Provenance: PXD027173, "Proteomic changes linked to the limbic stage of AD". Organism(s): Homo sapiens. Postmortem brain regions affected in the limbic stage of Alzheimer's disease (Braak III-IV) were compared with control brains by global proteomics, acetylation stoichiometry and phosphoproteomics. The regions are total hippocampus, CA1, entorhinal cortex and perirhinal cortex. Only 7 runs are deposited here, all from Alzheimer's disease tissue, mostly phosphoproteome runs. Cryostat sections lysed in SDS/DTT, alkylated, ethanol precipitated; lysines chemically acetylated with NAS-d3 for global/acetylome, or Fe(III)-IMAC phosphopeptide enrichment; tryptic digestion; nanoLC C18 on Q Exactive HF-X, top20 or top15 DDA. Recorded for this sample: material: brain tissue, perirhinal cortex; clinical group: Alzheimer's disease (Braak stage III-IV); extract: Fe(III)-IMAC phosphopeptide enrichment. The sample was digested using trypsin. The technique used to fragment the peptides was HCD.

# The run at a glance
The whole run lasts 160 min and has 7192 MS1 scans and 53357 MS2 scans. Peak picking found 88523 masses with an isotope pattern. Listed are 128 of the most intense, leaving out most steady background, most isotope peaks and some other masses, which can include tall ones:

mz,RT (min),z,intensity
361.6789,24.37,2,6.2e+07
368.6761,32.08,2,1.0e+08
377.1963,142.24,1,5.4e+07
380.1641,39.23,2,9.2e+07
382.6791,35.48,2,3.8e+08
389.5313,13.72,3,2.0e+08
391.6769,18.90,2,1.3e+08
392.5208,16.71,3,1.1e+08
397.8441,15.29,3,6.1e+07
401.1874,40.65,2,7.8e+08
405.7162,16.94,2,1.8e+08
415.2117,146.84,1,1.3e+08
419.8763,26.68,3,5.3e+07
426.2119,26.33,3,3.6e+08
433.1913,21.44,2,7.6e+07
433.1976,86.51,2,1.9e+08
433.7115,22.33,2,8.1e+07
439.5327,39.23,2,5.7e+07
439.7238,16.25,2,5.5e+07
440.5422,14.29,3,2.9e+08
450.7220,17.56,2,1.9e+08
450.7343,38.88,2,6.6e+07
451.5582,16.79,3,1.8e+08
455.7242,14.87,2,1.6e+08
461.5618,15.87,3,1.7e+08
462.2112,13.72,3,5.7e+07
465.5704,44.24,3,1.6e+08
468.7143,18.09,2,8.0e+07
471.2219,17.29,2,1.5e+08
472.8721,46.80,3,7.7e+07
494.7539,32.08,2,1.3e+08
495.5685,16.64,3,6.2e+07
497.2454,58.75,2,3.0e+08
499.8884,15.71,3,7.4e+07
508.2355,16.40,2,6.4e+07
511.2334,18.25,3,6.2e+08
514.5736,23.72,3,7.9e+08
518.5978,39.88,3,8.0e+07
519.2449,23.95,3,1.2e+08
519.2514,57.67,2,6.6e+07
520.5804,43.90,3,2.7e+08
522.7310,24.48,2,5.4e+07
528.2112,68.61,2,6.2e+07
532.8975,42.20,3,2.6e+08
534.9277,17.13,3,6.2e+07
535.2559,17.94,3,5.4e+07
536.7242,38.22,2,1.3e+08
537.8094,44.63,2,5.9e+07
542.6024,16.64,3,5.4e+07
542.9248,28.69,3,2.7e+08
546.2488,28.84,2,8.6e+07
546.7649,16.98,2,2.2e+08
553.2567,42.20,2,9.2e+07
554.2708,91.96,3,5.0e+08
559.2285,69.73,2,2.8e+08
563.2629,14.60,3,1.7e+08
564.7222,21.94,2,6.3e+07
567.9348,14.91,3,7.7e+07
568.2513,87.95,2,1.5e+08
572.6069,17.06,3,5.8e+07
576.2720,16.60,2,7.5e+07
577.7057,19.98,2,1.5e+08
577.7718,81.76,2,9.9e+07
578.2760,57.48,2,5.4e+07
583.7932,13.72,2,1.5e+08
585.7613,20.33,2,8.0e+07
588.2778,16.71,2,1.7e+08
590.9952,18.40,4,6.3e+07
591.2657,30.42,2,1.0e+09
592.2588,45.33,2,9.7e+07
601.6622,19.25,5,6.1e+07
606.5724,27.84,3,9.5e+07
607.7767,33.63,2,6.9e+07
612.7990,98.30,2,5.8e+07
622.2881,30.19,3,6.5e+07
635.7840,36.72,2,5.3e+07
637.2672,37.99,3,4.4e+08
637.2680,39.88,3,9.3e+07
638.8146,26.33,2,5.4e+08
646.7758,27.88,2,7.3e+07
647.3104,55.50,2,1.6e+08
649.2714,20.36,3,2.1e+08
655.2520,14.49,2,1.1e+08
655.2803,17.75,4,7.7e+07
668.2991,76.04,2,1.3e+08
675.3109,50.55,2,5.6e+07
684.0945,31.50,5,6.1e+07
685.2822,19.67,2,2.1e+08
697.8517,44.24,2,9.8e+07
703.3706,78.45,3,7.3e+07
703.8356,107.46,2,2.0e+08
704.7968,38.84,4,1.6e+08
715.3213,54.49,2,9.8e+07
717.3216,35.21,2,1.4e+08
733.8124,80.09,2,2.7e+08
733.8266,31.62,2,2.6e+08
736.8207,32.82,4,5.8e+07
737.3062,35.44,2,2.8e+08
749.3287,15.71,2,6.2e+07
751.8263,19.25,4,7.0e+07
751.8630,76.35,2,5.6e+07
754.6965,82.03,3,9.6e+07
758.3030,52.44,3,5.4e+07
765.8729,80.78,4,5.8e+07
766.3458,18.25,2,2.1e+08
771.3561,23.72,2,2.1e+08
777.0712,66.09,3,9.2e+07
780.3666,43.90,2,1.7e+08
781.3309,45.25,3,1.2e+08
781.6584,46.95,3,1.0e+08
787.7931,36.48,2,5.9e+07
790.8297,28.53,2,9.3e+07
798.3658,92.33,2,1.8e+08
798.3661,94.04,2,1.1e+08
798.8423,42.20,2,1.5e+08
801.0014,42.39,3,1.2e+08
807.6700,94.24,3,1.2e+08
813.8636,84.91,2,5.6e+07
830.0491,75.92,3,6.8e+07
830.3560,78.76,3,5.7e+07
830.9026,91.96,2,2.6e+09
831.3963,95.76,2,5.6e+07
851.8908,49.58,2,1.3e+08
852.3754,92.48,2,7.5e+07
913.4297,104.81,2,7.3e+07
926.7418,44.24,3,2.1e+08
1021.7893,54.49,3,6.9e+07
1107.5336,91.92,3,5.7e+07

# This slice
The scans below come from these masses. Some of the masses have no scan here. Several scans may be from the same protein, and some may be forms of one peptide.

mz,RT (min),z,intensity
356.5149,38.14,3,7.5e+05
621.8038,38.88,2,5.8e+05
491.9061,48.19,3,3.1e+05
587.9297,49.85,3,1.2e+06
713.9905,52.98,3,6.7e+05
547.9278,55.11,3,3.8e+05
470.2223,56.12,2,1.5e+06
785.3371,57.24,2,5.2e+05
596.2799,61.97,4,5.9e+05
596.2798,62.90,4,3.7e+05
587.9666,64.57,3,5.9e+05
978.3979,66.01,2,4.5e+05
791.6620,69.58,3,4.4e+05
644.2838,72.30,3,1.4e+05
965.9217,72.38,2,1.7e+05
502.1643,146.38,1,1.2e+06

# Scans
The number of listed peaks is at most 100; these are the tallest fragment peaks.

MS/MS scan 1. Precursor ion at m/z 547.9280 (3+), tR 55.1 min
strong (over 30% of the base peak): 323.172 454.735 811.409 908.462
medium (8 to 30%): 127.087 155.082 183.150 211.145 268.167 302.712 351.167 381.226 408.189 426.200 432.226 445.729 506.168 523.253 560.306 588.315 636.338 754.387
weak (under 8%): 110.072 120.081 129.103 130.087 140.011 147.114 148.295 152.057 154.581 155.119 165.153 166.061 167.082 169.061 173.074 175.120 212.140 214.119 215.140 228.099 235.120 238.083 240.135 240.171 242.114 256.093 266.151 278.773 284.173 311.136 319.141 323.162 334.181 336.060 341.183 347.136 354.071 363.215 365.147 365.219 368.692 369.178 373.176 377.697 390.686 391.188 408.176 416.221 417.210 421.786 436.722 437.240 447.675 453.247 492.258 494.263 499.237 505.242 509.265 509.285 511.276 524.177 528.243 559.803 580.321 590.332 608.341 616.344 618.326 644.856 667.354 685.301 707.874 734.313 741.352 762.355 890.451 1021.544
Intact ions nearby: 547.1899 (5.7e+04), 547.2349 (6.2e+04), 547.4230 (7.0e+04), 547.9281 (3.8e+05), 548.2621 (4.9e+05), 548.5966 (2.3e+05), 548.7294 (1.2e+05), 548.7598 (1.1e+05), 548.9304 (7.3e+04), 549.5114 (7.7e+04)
Matched peaks:
147.114: y1 +K
284.173: y2 +H
381.226: y3 +P
509.285: y4 +Q
580.321: y5 +A
667.354: y6 +S
334.181: y6^2
754.387: y7 +S
377.697: y7^2
811.409: y8 +G
908.462: y9 +P
454.735: y9^2
1021.544: y10 +L
511.276: y10^2
559.803: y11^2 +P
588.315: y12^2 +G
644.856: y13^2 +L
354.071: b3 +EGS(ph)
524.177: b5 +LG
734.313: b7 +PL
129.103: y1-18
130.087: y1-17
363.215: y3-18
492.258: y4-17
368.692: y7-18^2
890.451: y9-18
445.729: y9-18^2
707.874: y15-98^2
169.061: b2-18
256.093: b3-98
336.060: b3-18
369.178: b4-98
426.200: b5-98
506.168: b5-18
523.253: b6-98
636.338: b7-98
127.087: internal GP-28
155.082: internal GP
183.150: internal PL-28
211.145: internal PL
235.120: internal PH
242.114: internal PGS
268.167: internal LGP
365.219: internal GPLP
528.243: internal PGSSAQ
110.072: imm(H)
560.306: y11^2+i
ID: EGS(ph)LGPLPGSSAQPHK
ID confidence: 0.99
Source protein: Cadherin EGF LAG seven-pass G-type receptor 2 (CELSR2, Q9HCU4)

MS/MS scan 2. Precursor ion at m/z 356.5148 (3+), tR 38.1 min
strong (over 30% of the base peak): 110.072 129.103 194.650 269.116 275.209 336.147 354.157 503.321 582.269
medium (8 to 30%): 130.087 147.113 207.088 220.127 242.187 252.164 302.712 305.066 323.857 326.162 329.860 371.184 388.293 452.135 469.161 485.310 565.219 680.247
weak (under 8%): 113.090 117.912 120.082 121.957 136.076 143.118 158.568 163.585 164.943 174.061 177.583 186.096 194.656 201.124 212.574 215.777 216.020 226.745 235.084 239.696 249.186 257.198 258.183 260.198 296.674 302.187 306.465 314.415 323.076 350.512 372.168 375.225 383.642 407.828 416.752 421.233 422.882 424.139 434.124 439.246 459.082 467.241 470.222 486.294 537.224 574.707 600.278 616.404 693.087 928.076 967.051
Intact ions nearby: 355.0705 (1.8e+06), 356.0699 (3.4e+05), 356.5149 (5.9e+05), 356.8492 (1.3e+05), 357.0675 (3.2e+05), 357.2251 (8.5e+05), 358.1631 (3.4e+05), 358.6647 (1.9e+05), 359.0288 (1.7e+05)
Matched peaks:
147.113: y1 +K
275.209: y2 +K
388.293: y3 +L
194.650: y3^2
503.321: y4 +D
252.164: y4^2
616.404: y5 +I
305.066: b2 +HS(ph)
452.135: b3 +F
565.219: b4 +I
680.247: b5 +D
129.103: y1-18
130.087: y1-17
257.198: y2-18
258.183: y2-17
485.310: y4-18
486.294: y4-17
416.752: y7-98^2
207.088: b2-98
354.157: b3-98
434.124: b3-18
177.583: b3-98^2
467.241: b4-98
582.269: b5-98
424.139: a3
537.224: a4
323.857: parent-98^3
350.512: parent-18^3
242.187: internal LK
110.072: imm(H)
120.082: imm(F)
ID: HS(ph)FIDLKK
ID confidence: 0.99
Source protein: Protein FAM171B (FAM171B, Q6P995)

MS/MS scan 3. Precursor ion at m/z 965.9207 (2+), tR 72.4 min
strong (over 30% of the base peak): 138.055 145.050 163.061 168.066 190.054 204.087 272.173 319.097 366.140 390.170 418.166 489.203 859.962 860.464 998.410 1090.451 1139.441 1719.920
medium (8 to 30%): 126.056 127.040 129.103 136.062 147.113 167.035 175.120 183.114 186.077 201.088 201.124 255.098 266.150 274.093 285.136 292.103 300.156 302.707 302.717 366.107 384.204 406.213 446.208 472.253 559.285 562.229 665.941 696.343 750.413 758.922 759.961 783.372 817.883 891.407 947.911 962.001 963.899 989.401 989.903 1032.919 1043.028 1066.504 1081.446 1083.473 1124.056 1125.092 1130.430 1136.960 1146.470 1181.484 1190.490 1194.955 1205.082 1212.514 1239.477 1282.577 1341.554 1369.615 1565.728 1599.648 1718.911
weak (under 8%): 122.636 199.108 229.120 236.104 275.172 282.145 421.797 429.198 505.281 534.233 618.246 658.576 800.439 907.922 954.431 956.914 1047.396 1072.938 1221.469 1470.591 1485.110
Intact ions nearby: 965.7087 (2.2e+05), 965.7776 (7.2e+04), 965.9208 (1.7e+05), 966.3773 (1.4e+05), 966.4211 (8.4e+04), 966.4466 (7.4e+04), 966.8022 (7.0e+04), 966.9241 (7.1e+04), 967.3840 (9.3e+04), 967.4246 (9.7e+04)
Matched peaks:
147.113: y1 +K
275.172: y2 +Q
406.213: y3 +M
505.281: y4 +V
1066.504: y10
1282.577: y12 +TD
1369.615: y13 +S
1565.728: y15 +PV
783.372: y15^2
199.108: b2 +PT
366.107: b3 +S(ph)
562.229: b5 +PV
129.103: y1-18
817.883: y16-98^2
534.233: a5
956.914: parent-18^2
ID: PTS(ph)PVSTDSNMSAAVMQK
ID confidence: 0.90
Source protein: Roundabout homolog 1 (ROBO1, Q9Y6N7)

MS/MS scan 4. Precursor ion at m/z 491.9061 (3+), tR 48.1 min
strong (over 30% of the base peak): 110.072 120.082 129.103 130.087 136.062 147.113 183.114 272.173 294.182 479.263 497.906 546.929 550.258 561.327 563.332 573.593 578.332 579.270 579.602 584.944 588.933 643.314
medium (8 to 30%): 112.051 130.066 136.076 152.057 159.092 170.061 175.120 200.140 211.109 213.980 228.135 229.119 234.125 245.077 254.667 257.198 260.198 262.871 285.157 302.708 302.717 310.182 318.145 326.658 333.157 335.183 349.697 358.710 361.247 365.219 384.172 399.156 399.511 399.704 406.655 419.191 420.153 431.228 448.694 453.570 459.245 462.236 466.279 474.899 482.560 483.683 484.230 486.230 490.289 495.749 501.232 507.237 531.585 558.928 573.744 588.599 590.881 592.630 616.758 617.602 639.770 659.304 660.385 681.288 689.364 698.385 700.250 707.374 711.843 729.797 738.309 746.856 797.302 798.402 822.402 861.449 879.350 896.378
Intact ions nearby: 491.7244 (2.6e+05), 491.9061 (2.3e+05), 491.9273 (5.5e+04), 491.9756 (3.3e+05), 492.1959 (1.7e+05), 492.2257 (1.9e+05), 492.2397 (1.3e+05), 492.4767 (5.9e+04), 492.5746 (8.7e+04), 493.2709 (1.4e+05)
Matched peaks:
147.113: y1 +K
294.182: y2 +F
365.219: y3 +A
183.114: y3^2
479.263: y4 +N
578.332: y5 +V
707.374: y6 +E
822.402: y7 +D
257.198: b2 +KK
129.103: b2^2
326.658: b5^2 +S(ph)LD
384.172: b6^2 +D
896.378: b7 +E
448.694: b7^2
130.087: y1-17
462.236: y4-17
689.364: y6-18
318.145: b5-17^2
335.183: b6-98^2
798.402: b7-98
879.350: b7-17
399.704: b7-98^2
459.245: parent-98^3
486.230: parent-17^3
285.157: internal VNA
333.157: internal NAF
120.082: imm(F)
ID: KKS(ph)LDDEVNAFK
ID confidence: 0.99
Source protein: Septin-6 (SEPTIN6, Q14141)

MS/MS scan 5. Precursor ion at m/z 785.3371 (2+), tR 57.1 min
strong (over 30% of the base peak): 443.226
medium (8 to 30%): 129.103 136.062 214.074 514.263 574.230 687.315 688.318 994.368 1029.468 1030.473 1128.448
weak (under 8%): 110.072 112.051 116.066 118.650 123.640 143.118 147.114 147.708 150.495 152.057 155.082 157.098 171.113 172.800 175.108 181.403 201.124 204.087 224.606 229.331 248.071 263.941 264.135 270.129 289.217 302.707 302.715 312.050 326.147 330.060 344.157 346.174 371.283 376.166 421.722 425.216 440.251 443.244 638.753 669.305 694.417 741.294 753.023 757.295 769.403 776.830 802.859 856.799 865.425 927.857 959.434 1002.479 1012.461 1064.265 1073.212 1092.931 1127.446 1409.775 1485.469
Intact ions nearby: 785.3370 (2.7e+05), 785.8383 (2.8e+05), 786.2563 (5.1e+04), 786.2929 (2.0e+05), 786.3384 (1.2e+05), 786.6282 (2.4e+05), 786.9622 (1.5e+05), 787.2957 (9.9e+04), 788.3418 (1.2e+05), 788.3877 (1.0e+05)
Matched peaks:
175.108: y2 +GV
346.174: y5 +GGG
443.226: y6 +P
514.263: y7 +A
248.071: b2 +SC(cam)
376.166: b3 +K
1127.446: b10
157.098: y2-18
574.230: b5-98
687.315: b6-98
1029.468: b10-98
776.830: parent-17^2
326.147: internal PGGGG
ID: SC(cam)KS(ph)ELPSSAPGGGGV
ID confidence: 0.65
Other candidates: SC(cam)KSELPS(ph)SAPGGGGV (0.20); SC(cam)KSELPSS(ph)APGGGGV (0.10)
Too few site-determining ions to place the modification firmly.
Source protein: FXYD domain-containing ion transport regulator 7 (FXYD7, P58549)

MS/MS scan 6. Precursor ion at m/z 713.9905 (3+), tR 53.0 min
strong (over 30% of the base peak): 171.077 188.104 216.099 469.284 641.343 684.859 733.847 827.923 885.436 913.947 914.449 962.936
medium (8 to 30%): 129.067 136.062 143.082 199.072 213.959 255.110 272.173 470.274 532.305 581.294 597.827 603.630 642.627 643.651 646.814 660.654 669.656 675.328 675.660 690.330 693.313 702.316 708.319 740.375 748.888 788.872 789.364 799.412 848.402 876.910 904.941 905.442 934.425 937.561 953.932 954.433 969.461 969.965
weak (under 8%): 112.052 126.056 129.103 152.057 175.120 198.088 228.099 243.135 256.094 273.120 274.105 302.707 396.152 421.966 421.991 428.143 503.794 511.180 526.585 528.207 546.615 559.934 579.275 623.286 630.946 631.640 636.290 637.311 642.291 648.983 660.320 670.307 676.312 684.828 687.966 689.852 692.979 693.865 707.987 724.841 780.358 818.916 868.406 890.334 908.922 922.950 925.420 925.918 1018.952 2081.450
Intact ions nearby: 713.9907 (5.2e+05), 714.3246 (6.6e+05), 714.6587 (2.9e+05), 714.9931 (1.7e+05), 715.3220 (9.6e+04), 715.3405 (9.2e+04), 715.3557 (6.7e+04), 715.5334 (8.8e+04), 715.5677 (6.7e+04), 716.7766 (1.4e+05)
Matched peaks: none
ID: no reliable match

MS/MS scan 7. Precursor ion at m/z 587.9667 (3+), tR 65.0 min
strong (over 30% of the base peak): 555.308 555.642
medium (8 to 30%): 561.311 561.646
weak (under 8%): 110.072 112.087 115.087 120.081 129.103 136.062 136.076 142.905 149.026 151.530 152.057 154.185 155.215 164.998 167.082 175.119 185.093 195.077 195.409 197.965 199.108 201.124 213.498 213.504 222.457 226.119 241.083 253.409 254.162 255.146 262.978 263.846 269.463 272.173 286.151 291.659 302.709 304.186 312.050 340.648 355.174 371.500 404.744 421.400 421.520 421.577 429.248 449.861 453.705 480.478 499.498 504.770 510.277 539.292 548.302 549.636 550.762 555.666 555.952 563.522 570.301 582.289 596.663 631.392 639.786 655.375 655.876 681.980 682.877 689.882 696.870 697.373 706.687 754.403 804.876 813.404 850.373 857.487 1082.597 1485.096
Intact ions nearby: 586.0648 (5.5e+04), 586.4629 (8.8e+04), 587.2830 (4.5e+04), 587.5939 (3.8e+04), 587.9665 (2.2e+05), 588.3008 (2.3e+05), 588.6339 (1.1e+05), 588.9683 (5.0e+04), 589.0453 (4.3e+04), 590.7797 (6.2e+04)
Matched peaks:
175.119: y1 +R
272.173: y2 +P
631.392: y5 +FVL
857.487: y7 +PE
429.248: y7^2
1082.597: y9 +PQ
655.375: y11^2 +AR
286.151: b2 +RE
340.648: b5^2 +S(ph)AR
639.786: b10^2
254.162: y2-18
255.146: y2-17
689.882: y12-98^2
754.403: y13-98^2
355.174: b3-98
291.659: b5-98^2
696.870: b12-98^2
555.308: parent-98^3
582.289: parent-17^3
112.087: imm(R-17)
120.081: imm(F)
555.642: parent-98^3+i
655.876: y11^2+i
ID: RES(ph)ARPQPEFVLPR
ID confidence: 0.99
Source protein: Caytaxin (ATCAY, Q86WG3)

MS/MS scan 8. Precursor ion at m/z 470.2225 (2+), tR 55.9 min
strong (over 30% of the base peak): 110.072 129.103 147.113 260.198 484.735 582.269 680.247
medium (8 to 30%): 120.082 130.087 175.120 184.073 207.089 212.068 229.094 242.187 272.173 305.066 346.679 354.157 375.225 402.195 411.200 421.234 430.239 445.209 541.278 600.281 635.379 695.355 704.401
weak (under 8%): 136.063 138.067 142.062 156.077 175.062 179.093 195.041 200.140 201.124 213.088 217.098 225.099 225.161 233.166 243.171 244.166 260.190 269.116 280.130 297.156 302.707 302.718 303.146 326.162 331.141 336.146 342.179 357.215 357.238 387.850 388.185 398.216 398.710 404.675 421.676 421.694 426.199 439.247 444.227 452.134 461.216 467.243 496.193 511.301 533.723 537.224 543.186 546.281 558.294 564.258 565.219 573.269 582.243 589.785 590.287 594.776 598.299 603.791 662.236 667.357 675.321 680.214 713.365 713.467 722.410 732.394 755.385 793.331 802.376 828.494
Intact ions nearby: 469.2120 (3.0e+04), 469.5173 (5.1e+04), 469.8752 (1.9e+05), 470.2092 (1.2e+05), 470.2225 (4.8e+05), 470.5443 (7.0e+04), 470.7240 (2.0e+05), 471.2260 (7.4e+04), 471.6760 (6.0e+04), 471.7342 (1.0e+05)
Relative to scan 2, this peptide measures about 128.09 Da lighter. The peaks in common include scan 2's b2, b3, b4, b5 and y1. Shifted by that mass: that scan's y3 to 260.198 (y2 here), y4 to 375.225 (y3 here).
Matched peaks:
147.113: y1 +K
260.198: y2 +L
375.225: y3 +D
635.379: y5 +FI
802.376: y6 +S(ph)
305.066: b2 +HS(ph)
452.134: b3 +F
565.219: b4 +I
680.247: b5 +D
793.331: b6 +L
129.103: y1-18
130.087: y1-17
242.187: y2-18
243.171: y2-17
357.215: y3-18
704.401: y6-98
207.089: b2-98
354.157: b3-98
467.243: b4-98
582.269: b5-98
662.236: b5-18
695.355: b6-98
537.224: a4
421.234: parent-98^2
461.216: parent-18^2
543.186: internal S(ph)FID
110.072: imm(H)
120.082: imm(F)
ID: HS(ph)FIDLK
ID confidence: 0.85
Other candidates: HS(ph)FLDLK (0.15)
Leucine and isoleucine cannot be told apart here.
Source protein: Protein FAM171B (FAM171B, Q6P995) (or a close relative)

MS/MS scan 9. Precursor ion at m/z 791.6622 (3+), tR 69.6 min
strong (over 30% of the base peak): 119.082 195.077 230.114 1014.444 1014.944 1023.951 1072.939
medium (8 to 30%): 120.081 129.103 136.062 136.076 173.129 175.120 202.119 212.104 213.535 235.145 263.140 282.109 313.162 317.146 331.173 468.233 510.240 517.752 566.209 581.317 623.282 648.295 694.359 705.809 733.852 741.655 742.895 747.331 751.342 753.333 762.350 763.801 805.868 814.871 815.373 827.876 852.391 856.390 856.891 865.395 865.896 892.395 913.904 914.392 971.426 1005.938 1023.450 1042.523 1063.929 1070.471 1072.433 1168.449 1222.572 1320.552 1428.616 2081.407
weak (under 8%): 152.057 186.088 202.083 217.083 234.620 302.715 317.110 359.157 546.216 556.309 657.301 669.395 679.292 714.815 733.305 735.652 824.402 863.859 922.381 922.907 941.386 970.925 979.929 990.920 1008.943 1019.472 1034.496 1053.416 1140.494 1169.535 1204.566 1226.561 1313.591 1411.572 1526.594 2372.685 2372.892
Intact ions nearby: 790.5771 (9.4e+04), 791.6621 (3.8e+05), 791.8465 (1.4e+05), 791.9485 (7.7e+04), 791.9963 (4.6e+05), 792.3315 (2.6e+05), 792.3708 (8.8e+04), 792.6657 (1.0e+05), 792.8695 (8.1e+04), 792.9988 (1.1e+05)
Matched peaks:
175.120: y1 +R
566.209: y4 +HSS(ph)
679.292: y5 +L
922.381: y7 +NE
1053.416: y8 +M
1168.449: y9 +D
1411.572: y12 +SGV
1526.594: y13 +D
763.801: y13^2
863.859: y15^2 +SL
914.392: y16^2 +T
1072.433: y19^2 +SND
230.114: b2 +TQ
317.146: b3 +S
546.216: b5 +ND
1320.552: b13
331.173: y3-98
468.233: y4-98
234.620: y4-98^2
581.317: y5-98
824.402: y7-98
1070.471: y9-98
1169.535: y10-98
1226.561: y11-98
1313.591: y12-98
657.301: y12-98^2
1428.616: y13-98
714.815: y13-98^2
814.871: y15-98^2
865.395: y16-98^2
922.907: y17-98^2
979.929: y18-98^2
1023.450: y19-98^2
1063.929: y19-17^2
212.104: b2-18
202.119: a2
317.110: internal SND
359.157: internal DSGV
815.373: y15-98^2+i
865.896: y16-98^2+i
1023.951: y19-98^2+i
1072.939: y19^2+i
ID: TQSNDTSLDSGVDMNELHSS(ph)R
ID confidence: 0.50
Other candidates: TQSNDTSLDSGVDMNELHS(ph)SR (0.45)
Too few site-determining ions to place the modification firmly.
Source protein: Protein FAM171B (FAM171B, Q6P995)

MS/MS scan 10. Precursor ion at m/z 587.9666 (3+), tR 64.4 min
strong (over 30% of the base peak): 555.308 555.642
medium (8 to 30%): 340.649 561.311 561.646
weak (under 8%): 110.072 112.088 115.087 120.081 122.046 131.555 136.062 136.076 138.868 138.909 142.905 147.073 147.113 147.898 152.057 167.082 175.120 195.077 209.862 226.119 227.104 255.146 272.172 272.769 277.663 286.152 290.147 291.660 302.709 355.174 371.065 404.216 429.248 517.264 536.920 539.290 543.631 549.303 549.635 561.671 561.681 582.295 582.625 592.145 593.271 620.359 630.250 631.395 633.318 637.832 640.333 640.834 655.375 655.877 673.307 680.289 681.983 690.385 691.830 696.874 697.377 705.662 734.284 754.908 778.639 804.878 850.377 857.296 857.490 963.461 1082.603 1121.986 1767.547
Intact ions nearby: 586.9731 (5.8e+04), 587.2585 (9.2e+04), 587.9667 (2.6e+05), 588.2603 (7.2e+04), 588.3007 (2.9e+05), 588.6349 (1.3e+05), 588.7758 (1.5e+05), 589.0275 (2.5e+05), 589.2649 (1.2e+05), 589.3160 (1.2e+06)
Same precursor as scan 7. Recurring here: scan 7's b5^2, y1, y2, y5, y7, y7^2, y9 and y11^2.
Matched peaks:
175.120: y1 +R
272.172: y2 +P
631.395: y5 +FVL
857.490: y7 +PE
429.248: y7^2
1082.603: y9 +PQ
655.375: y11^2 +AR
286.152: b2 +RE
680.289: b5 +S(ph)AR
340.649: b5^2
255.146: y2-17
355.174: b3-98
291.660: b5-98^2
404.216: b7-98^2
517.264: b9-98^2
640.333: b11-98^2
696.874: b12-98^2
555.308: parent-98^3
582.295: parent-17^3
112.088: imm(R-17)
120.081: imm(F)
555.642: parent-98^3+i
582.625: parent-17^3+i
640.834: b11-98^2+i
697.377: b12-98^2+i
ID: RES(ph)ARPQPEFVLPR
ID confidence: 0.99
Source protein: Caytaxin (ATCAY, Q86WG3)

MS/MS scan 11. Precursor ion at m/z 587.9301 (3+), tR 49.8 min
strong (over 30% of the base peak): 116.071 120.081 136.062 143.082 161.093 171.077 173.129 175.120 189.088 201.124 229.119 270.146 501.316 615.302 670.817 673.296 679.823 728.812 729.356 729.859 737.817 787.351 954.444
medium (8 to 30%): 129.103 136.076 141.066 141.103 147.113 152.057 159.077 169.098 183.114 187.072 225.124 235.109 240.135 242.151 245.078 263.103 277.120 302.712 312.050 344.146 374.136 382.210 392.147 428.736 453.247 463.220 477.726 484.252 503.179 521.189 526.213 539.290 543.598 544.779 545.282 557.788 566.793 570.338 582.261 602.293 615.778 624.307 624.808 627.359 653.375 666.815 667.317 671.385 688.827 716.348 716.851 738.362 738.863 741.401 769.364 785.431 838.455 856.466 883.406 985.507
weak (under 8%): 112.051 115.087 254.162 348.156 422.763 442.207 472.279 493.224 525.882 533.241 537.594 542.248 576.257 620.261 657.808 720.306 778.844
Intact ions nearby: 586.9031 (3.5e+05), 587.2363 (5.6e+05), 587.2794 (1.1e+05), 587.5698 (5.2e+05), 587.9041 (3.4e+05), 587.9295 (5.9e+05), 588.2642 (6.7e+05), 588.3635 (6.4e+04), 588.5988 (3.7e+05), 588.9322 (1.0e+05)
Matched peaks:
175.120: y1 +R
501.316: y4 +PTK
769.364: y6 +TS(ph)
883.406: y7 +N
442.207: y7^2
954.444: y8 +A
477.726: y8^2
542.248: y9^2 +E
615.778: y10^2 +F
673.296: y11^2 +D
737.817: y12^2 +E
787.351: y13^2 +V
189.088: b2 +ST
570.338: y5-98
671.385: y6-98
785.431: y7-98
856.466: y8-98
428.736: y8-98^2
985.507: y9-98
533.241: y9-18^2
566.793: y10-98^2
624.307: y11-98^2
688.827: y12-98^2
728.812: y12-18^2
738.362: y13-98^2
778.844: y13-17^2
171.077: b2-18
270.146: b3-18
161.093: a2
173.129: internal TV-28
183.114: internal TV-18
201.124: internal TV
229.119: internal VE
235.109: internal DF-28
245.078: internal ED
263.103: internal DF
277.120: internal FE
344.146: internal VED
348.156: internal FEA
374.136: internal EDF-18
392.147: internal EDF
521.189: internal EDFE
120.081: imm(F)
738.863: y13-98^2+i
ID: STVEDFEANTS(ph)PTKR
ID confidence: 0.98
Source protein: Protein FAM171B (FAM171B, Q6P995)

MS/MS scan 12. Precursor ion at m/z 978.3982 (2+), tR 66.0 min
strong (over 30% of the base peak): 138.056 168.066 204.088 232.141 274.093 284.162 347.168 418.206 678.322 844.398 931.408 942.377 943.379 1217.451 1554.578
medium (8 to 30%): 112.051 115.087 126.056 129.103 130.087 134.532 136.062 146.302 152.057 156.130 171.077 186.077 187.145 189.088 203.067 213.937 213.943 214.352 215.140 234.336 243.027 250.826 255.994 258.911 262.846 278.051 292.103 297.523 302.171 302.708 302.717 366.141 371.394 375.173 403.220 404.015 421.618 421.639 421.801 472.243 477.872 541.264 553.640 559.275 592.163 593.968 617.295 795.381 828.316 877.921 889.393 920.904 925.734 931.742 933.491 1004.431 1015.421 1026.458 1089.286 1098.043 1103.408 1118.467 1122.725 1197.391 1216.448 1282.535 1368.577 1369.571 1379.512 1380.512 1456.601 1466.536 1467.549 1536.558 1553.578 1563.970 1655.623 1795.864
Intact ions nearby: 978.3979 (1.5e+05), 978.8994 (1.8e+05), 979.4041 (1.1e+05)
Matched peaks:
232.141: y2 +GR
347.168: y3 +D
418.206: y4 +A
678.322: y6 +PY
942.377: y8 +PS(ph)
1216.448: y10 +NC(cam)
1379.512: y11 +Y
1466.536: y12 +S
1553.578: y13 +S
189.088: b2 +ST
302.171: b3 +L
403.220: b4 +T
844.398: y8-98
1004.431: y9-98
1118.467: y10-98
1368.577: y12-98
1536.558: y13-17
171.077: b2-18
284.162: b3-18
472.243: b5-18
559.275: b6-18
943.379: y8+i
1217.451: y10+i
1467.549: y12+i
ID: STLTSSYNC(cam)PS(ph)PYADGR
ID confidence: 0.99
Source protein: Cadherin EGF LAG seven-pass G-type receptor 2 (CELSR2, Q9HCU4)

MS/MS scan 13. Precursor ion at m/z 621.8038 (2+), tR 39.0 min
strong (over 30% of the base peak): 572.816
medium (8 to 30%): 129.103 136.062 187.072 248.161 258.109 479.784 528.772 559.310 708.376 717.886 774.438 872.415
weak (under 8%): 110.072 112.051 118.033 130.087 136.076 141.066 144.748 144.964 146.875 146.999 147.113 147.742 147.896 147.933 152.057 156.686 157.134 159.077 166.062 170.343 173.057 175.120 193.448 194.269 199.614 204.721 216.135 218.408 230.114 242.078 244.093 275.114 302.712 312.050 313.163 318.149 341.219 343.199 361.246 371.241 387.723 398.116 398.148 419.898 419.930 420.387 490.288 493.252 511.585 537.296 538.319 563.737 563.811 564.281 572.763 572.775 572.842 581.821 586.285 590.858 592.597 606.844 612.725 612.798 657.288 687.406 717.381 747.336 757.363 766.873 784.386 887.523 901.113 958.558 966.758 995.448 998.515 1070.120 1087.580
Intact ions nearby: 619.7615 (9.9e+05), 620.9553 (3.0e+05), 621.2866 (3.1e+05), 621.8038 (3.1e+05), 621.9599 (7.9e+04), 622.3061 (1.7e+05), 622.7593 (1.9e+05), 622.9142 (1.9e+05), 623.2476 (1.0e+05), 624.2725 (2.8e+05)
Matched peaks:
147.113: y1 +K
248.161: y2 +T
361.246: y3 +L
490.288: y4 +E
657.288: y5 +S(ph)
872.415: y7 +SK
493.252: y8^2 +I
528.772: y9^2 +A
586.285: y10^2 +D
187.072: b2 +AD
258.109: b3 +A
995.448: b9
129.103: y1-18
130.087: y1-17
559.310: y5-98
687.406: y6-98
774.438: y7-98
387.723: y7-98^2
887.523: y8-98
958.558: y9-98
479.784: y9-98^2
537.296: y10-98^2
784.386: b8-98
998.515: b10-98
159.077: a2
230.114: a3
572.816: parent-98^2
612.798: parent-18^2
216.135: internal SK
ID: ADAISKS(ph)ELTK
ID confidence: 0.99
Source protein: Septin-6 (SEPTIN6, Q14141)

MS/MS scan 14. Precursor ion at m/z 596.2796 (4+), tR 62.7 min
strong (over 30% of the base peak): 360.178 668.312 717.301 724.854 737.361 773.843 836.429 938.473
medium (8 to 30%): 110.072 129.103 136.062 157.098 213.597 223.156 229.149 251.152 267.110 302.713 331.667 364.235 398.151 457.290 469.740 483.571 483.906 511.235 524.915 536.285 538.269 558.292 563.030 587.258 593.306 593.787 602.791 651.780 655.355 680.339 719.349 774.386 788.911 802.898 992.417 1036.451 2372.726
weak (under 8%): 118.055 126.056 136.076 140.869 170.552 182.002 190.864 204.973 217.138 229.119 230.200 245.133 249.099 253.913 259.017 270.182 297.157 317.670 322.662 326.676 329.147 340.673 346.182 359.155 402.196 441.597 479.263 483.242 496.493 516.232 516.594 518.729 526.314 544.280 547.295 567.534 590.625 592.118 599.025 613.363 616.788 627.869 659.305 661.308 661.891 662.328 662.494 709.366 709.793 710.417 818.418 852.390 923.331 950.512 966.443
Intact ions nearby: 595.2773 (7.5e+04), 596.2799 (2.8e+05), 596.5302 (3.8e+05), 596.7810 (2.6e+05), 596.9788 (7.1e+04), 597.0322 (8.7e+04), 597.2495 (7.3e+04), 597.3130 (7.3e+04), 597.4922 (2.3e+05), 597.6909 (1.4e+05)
Matched peaks:
457.290: y4
229.149: y4^2
1036.451: y9
518.729: y9^2
587.258: y10^2 +H
651.780: y11^2 +E
717.301: y12^2 +M
773.843: y13^2 +I
516.232: y13^3
251.152: b2 +HI
364.235: b3 +L
479.263: b4 +D
536.285: b5 +G
593.306: b6 +G
297.157: b6^2
680.339: b7 +S
340.673: b7^2
737.361: b8 +G
836.429: b9 +V
129.103: y1-18
526.314: y5-98
655.355: y6-98
938.473: y9-98
469.740: y9-98^2
538.269: y10-98^2
602.791: y11-98^2
668.312: y12-98^2
724.854: y13-98^2
774.386: y14-98^2
802.898: y15-98^2
662.328: b7-18
331.667: b7-18^2
719.349: b8-18
360.178: b8-18^2
818.418: b9-18
223.156: a2
709.366: a8
157.098: internal GV
217.138: internal IM-28
229.119: internal LD
245.133: internal IM
249.099: internal EH-18
267.110: internal EH
270.182: internal GVI
398.151: internal MEH
511.235: internal IMEH
110.072: imm(H)
ID: HILDGGSGVIMEHPGEES(ph)PGRK
ID confidence: 0.99
Source protein: Protein FAM171B (FAM171B, Q6P995)

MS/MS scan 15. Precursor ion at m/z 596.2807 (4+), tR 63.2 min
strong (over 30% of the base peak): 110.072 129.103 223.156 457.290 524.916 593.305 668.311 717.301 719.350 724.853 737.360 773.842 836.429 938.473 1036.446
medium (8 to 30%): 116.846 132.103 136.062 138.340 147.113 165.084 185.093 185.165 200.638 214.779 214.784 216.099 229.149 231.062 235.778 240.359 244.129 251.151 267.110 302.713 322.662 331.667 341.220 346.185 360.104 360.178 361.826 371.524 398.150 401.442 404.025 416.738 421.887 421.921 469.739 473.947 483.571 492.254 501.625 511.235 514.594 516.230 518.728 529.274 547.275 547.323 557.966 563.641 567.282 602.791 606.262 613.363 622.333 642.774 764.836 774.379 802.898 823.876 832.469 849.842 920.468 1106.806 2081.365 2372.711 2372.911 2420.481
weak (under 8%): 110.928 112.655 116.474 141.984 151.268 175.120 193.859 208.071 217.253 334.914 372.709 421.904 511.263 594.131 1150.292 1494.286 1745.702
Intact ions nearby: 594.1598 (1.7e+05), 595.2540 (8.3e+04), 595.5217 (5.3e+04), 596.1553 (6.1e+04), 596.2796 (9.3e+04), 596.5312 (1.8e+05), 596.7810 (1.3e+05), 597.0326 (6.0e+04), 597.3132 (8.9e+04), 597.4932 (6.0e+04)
Same precursor as scan 14. The peaks in common include scan 14's b9, y4, y4^2, y9, y9^2, y12^2, y13^2 and y13^3.
Matched peaks:
147.113: y1 +K
457.290: y4 +PGR
229.149: y4^2
1036.446: y9
518.728: y9^2
717.301: y12^2 +MEH
773.842: y13^2 +I
516.230: y13^3
251.151: b2 +HI
593.305: b6
737.360: b8 +SG
836.429: b9 +V
129.103: y1-18
938.473: y9-98
469.739: y9-98^2
602.791: y11-98^2
642.774: y11-18^2
668.311: y12-98^2
724.853: y13-98^2
764.836: y13-18^2
802.898: y15-98^2
331.667: b7-18^2
719.350: b8-18
360.178: b8-18^2
223.156: a2
244.129: internal SGV
267.110: internal EH
398.150: internal MEH
511.235: internal IMEH
110.072: imm(H)
ID: HILDGGSGVIMEHPGEES(ph)PGRK
ID confidence: 0.90
Source protein: Protein FAM171B (FAM171B, Q6P995)

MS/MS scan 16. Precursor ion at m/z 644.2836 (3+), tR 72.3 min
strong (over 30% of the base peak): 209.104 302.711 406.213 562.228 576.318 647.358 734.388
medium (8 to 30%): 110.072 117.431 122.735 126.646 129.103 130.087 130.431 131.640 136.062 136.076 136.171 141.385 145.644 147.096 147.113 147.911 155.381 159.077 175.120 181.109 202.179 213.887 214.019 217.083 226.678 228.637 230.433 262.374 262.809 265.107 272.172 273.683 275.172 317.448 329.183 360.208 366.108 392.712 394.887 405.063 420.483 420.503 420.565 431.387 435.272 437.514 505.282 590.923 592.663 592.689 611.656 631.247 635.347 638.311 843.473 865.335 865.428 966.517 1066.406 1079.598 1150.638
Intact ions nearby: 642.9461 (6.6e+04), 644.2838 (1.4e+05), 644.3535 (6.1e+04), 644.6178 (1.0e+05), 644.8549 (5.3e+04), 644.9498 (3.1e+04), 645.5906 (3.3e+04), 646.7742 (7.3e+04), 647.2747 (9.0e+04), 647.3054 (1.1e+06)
Same neutral mass as scan 3, in a different charge state and at about the same time. The peaks in common include that scan's b3, b5, y1, y2, y3 and y4.
Matched peaks:
147.113: y1 +K
275.172: y2 +Q
406.213: y3 +M
505.282: y4 +V
576.318: y5 +A
647.358: y6 +A
734.388: y7 +S
865.428: y8 +M
366.108: b3 +PTS(ph)
562.228: b5 +PV
865.335: b8 +STD
1066.406: b10 +SN
129.103: y1-18
130.087: y1-17
631.247: b6-18
329.183: internal SAAV
ID: PTS(ph)PVSTDSNMSAAVMQK
ID confidence: 0.75
Other candidates: PT(ph)SPVSTDSNMSAAVMQK (0.20)
Too few site-determining ions to place the modification firmly.
Source protein: Roundabout homolog 1 (ROBO1, Q9Y6N7)

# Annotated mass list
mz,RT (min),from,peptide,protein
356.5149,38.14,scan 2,HS(ph)FIDLKK,FAM171B
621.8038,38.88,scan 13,ADAISKS(ph)ELTK,SEPTIN6
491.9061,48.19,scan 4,KKS(ph)LDDEVNAFK,SEPTIN6
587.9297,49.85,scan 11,STVEDFEANTS(ph)PTKR,FAM171B
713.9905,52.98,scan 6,unknown,-
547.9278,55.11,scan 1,EGS(ph)LGPLPGSSAQPHK,CELSR2
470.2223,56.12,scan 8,HS(ph)FIDLK,FAM171B (or a close relative)
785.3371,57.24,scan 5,SC(cam)KS(ph)ELPSSAPGGGGV (site uncertain),FXYD7
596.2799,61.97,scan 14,HILDGGSGVIMEHPGEES(ph)PGRK,FAM171B
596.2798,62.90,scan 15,HILDGGSGVIMEHPGEES(ph)PGRK,FAM171B
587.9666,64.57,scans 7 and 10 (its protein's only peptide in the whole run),RES(ph)ARPQPEFVLPR,ATCAY (rests on one peptide)
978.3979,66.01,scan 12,STLTSSYNC(cam)PS(ph)PYADGR,CELSR2
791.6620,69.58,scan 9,TQSNDTSLDSGVDMNELHSS(ph)R (site uncertain),FAM171B
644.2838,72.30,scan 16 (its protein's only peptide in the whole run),PTS(ph)PVSTDSNMSAAVMQK (site uncertain),ROBO1 (rests on one peptide)
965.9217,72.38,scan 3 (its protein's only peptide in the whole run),PTS(ph)PVSTDSNMSAAVMQK,ROBO1 (rests on one peptide)
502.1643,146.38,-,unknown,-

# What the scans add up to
- Scans 1 and 12: 2 peptides of Cadherin EGF LAG seven-pass G-type receptor 2 (CELSR2, Q9HCU4). These scans cover residues 2638-2654 and 2821-2836 of its 2923 residues.
- Scans 2, 8, 9, 11, 14 and 15: 5 peptides of Protein FAM171B (FAM171B, Q6P995). These scans cover residues 687-694, 698-718 and 762-798 of its 826 residues. 1 of the peptides could also come from a close relative.
- Scans 4 and 13: 2 peptides of Septin-6 (SEPTIN6, Q14141). These scans cover residues 186-196 and 386-397 of its 434 residues.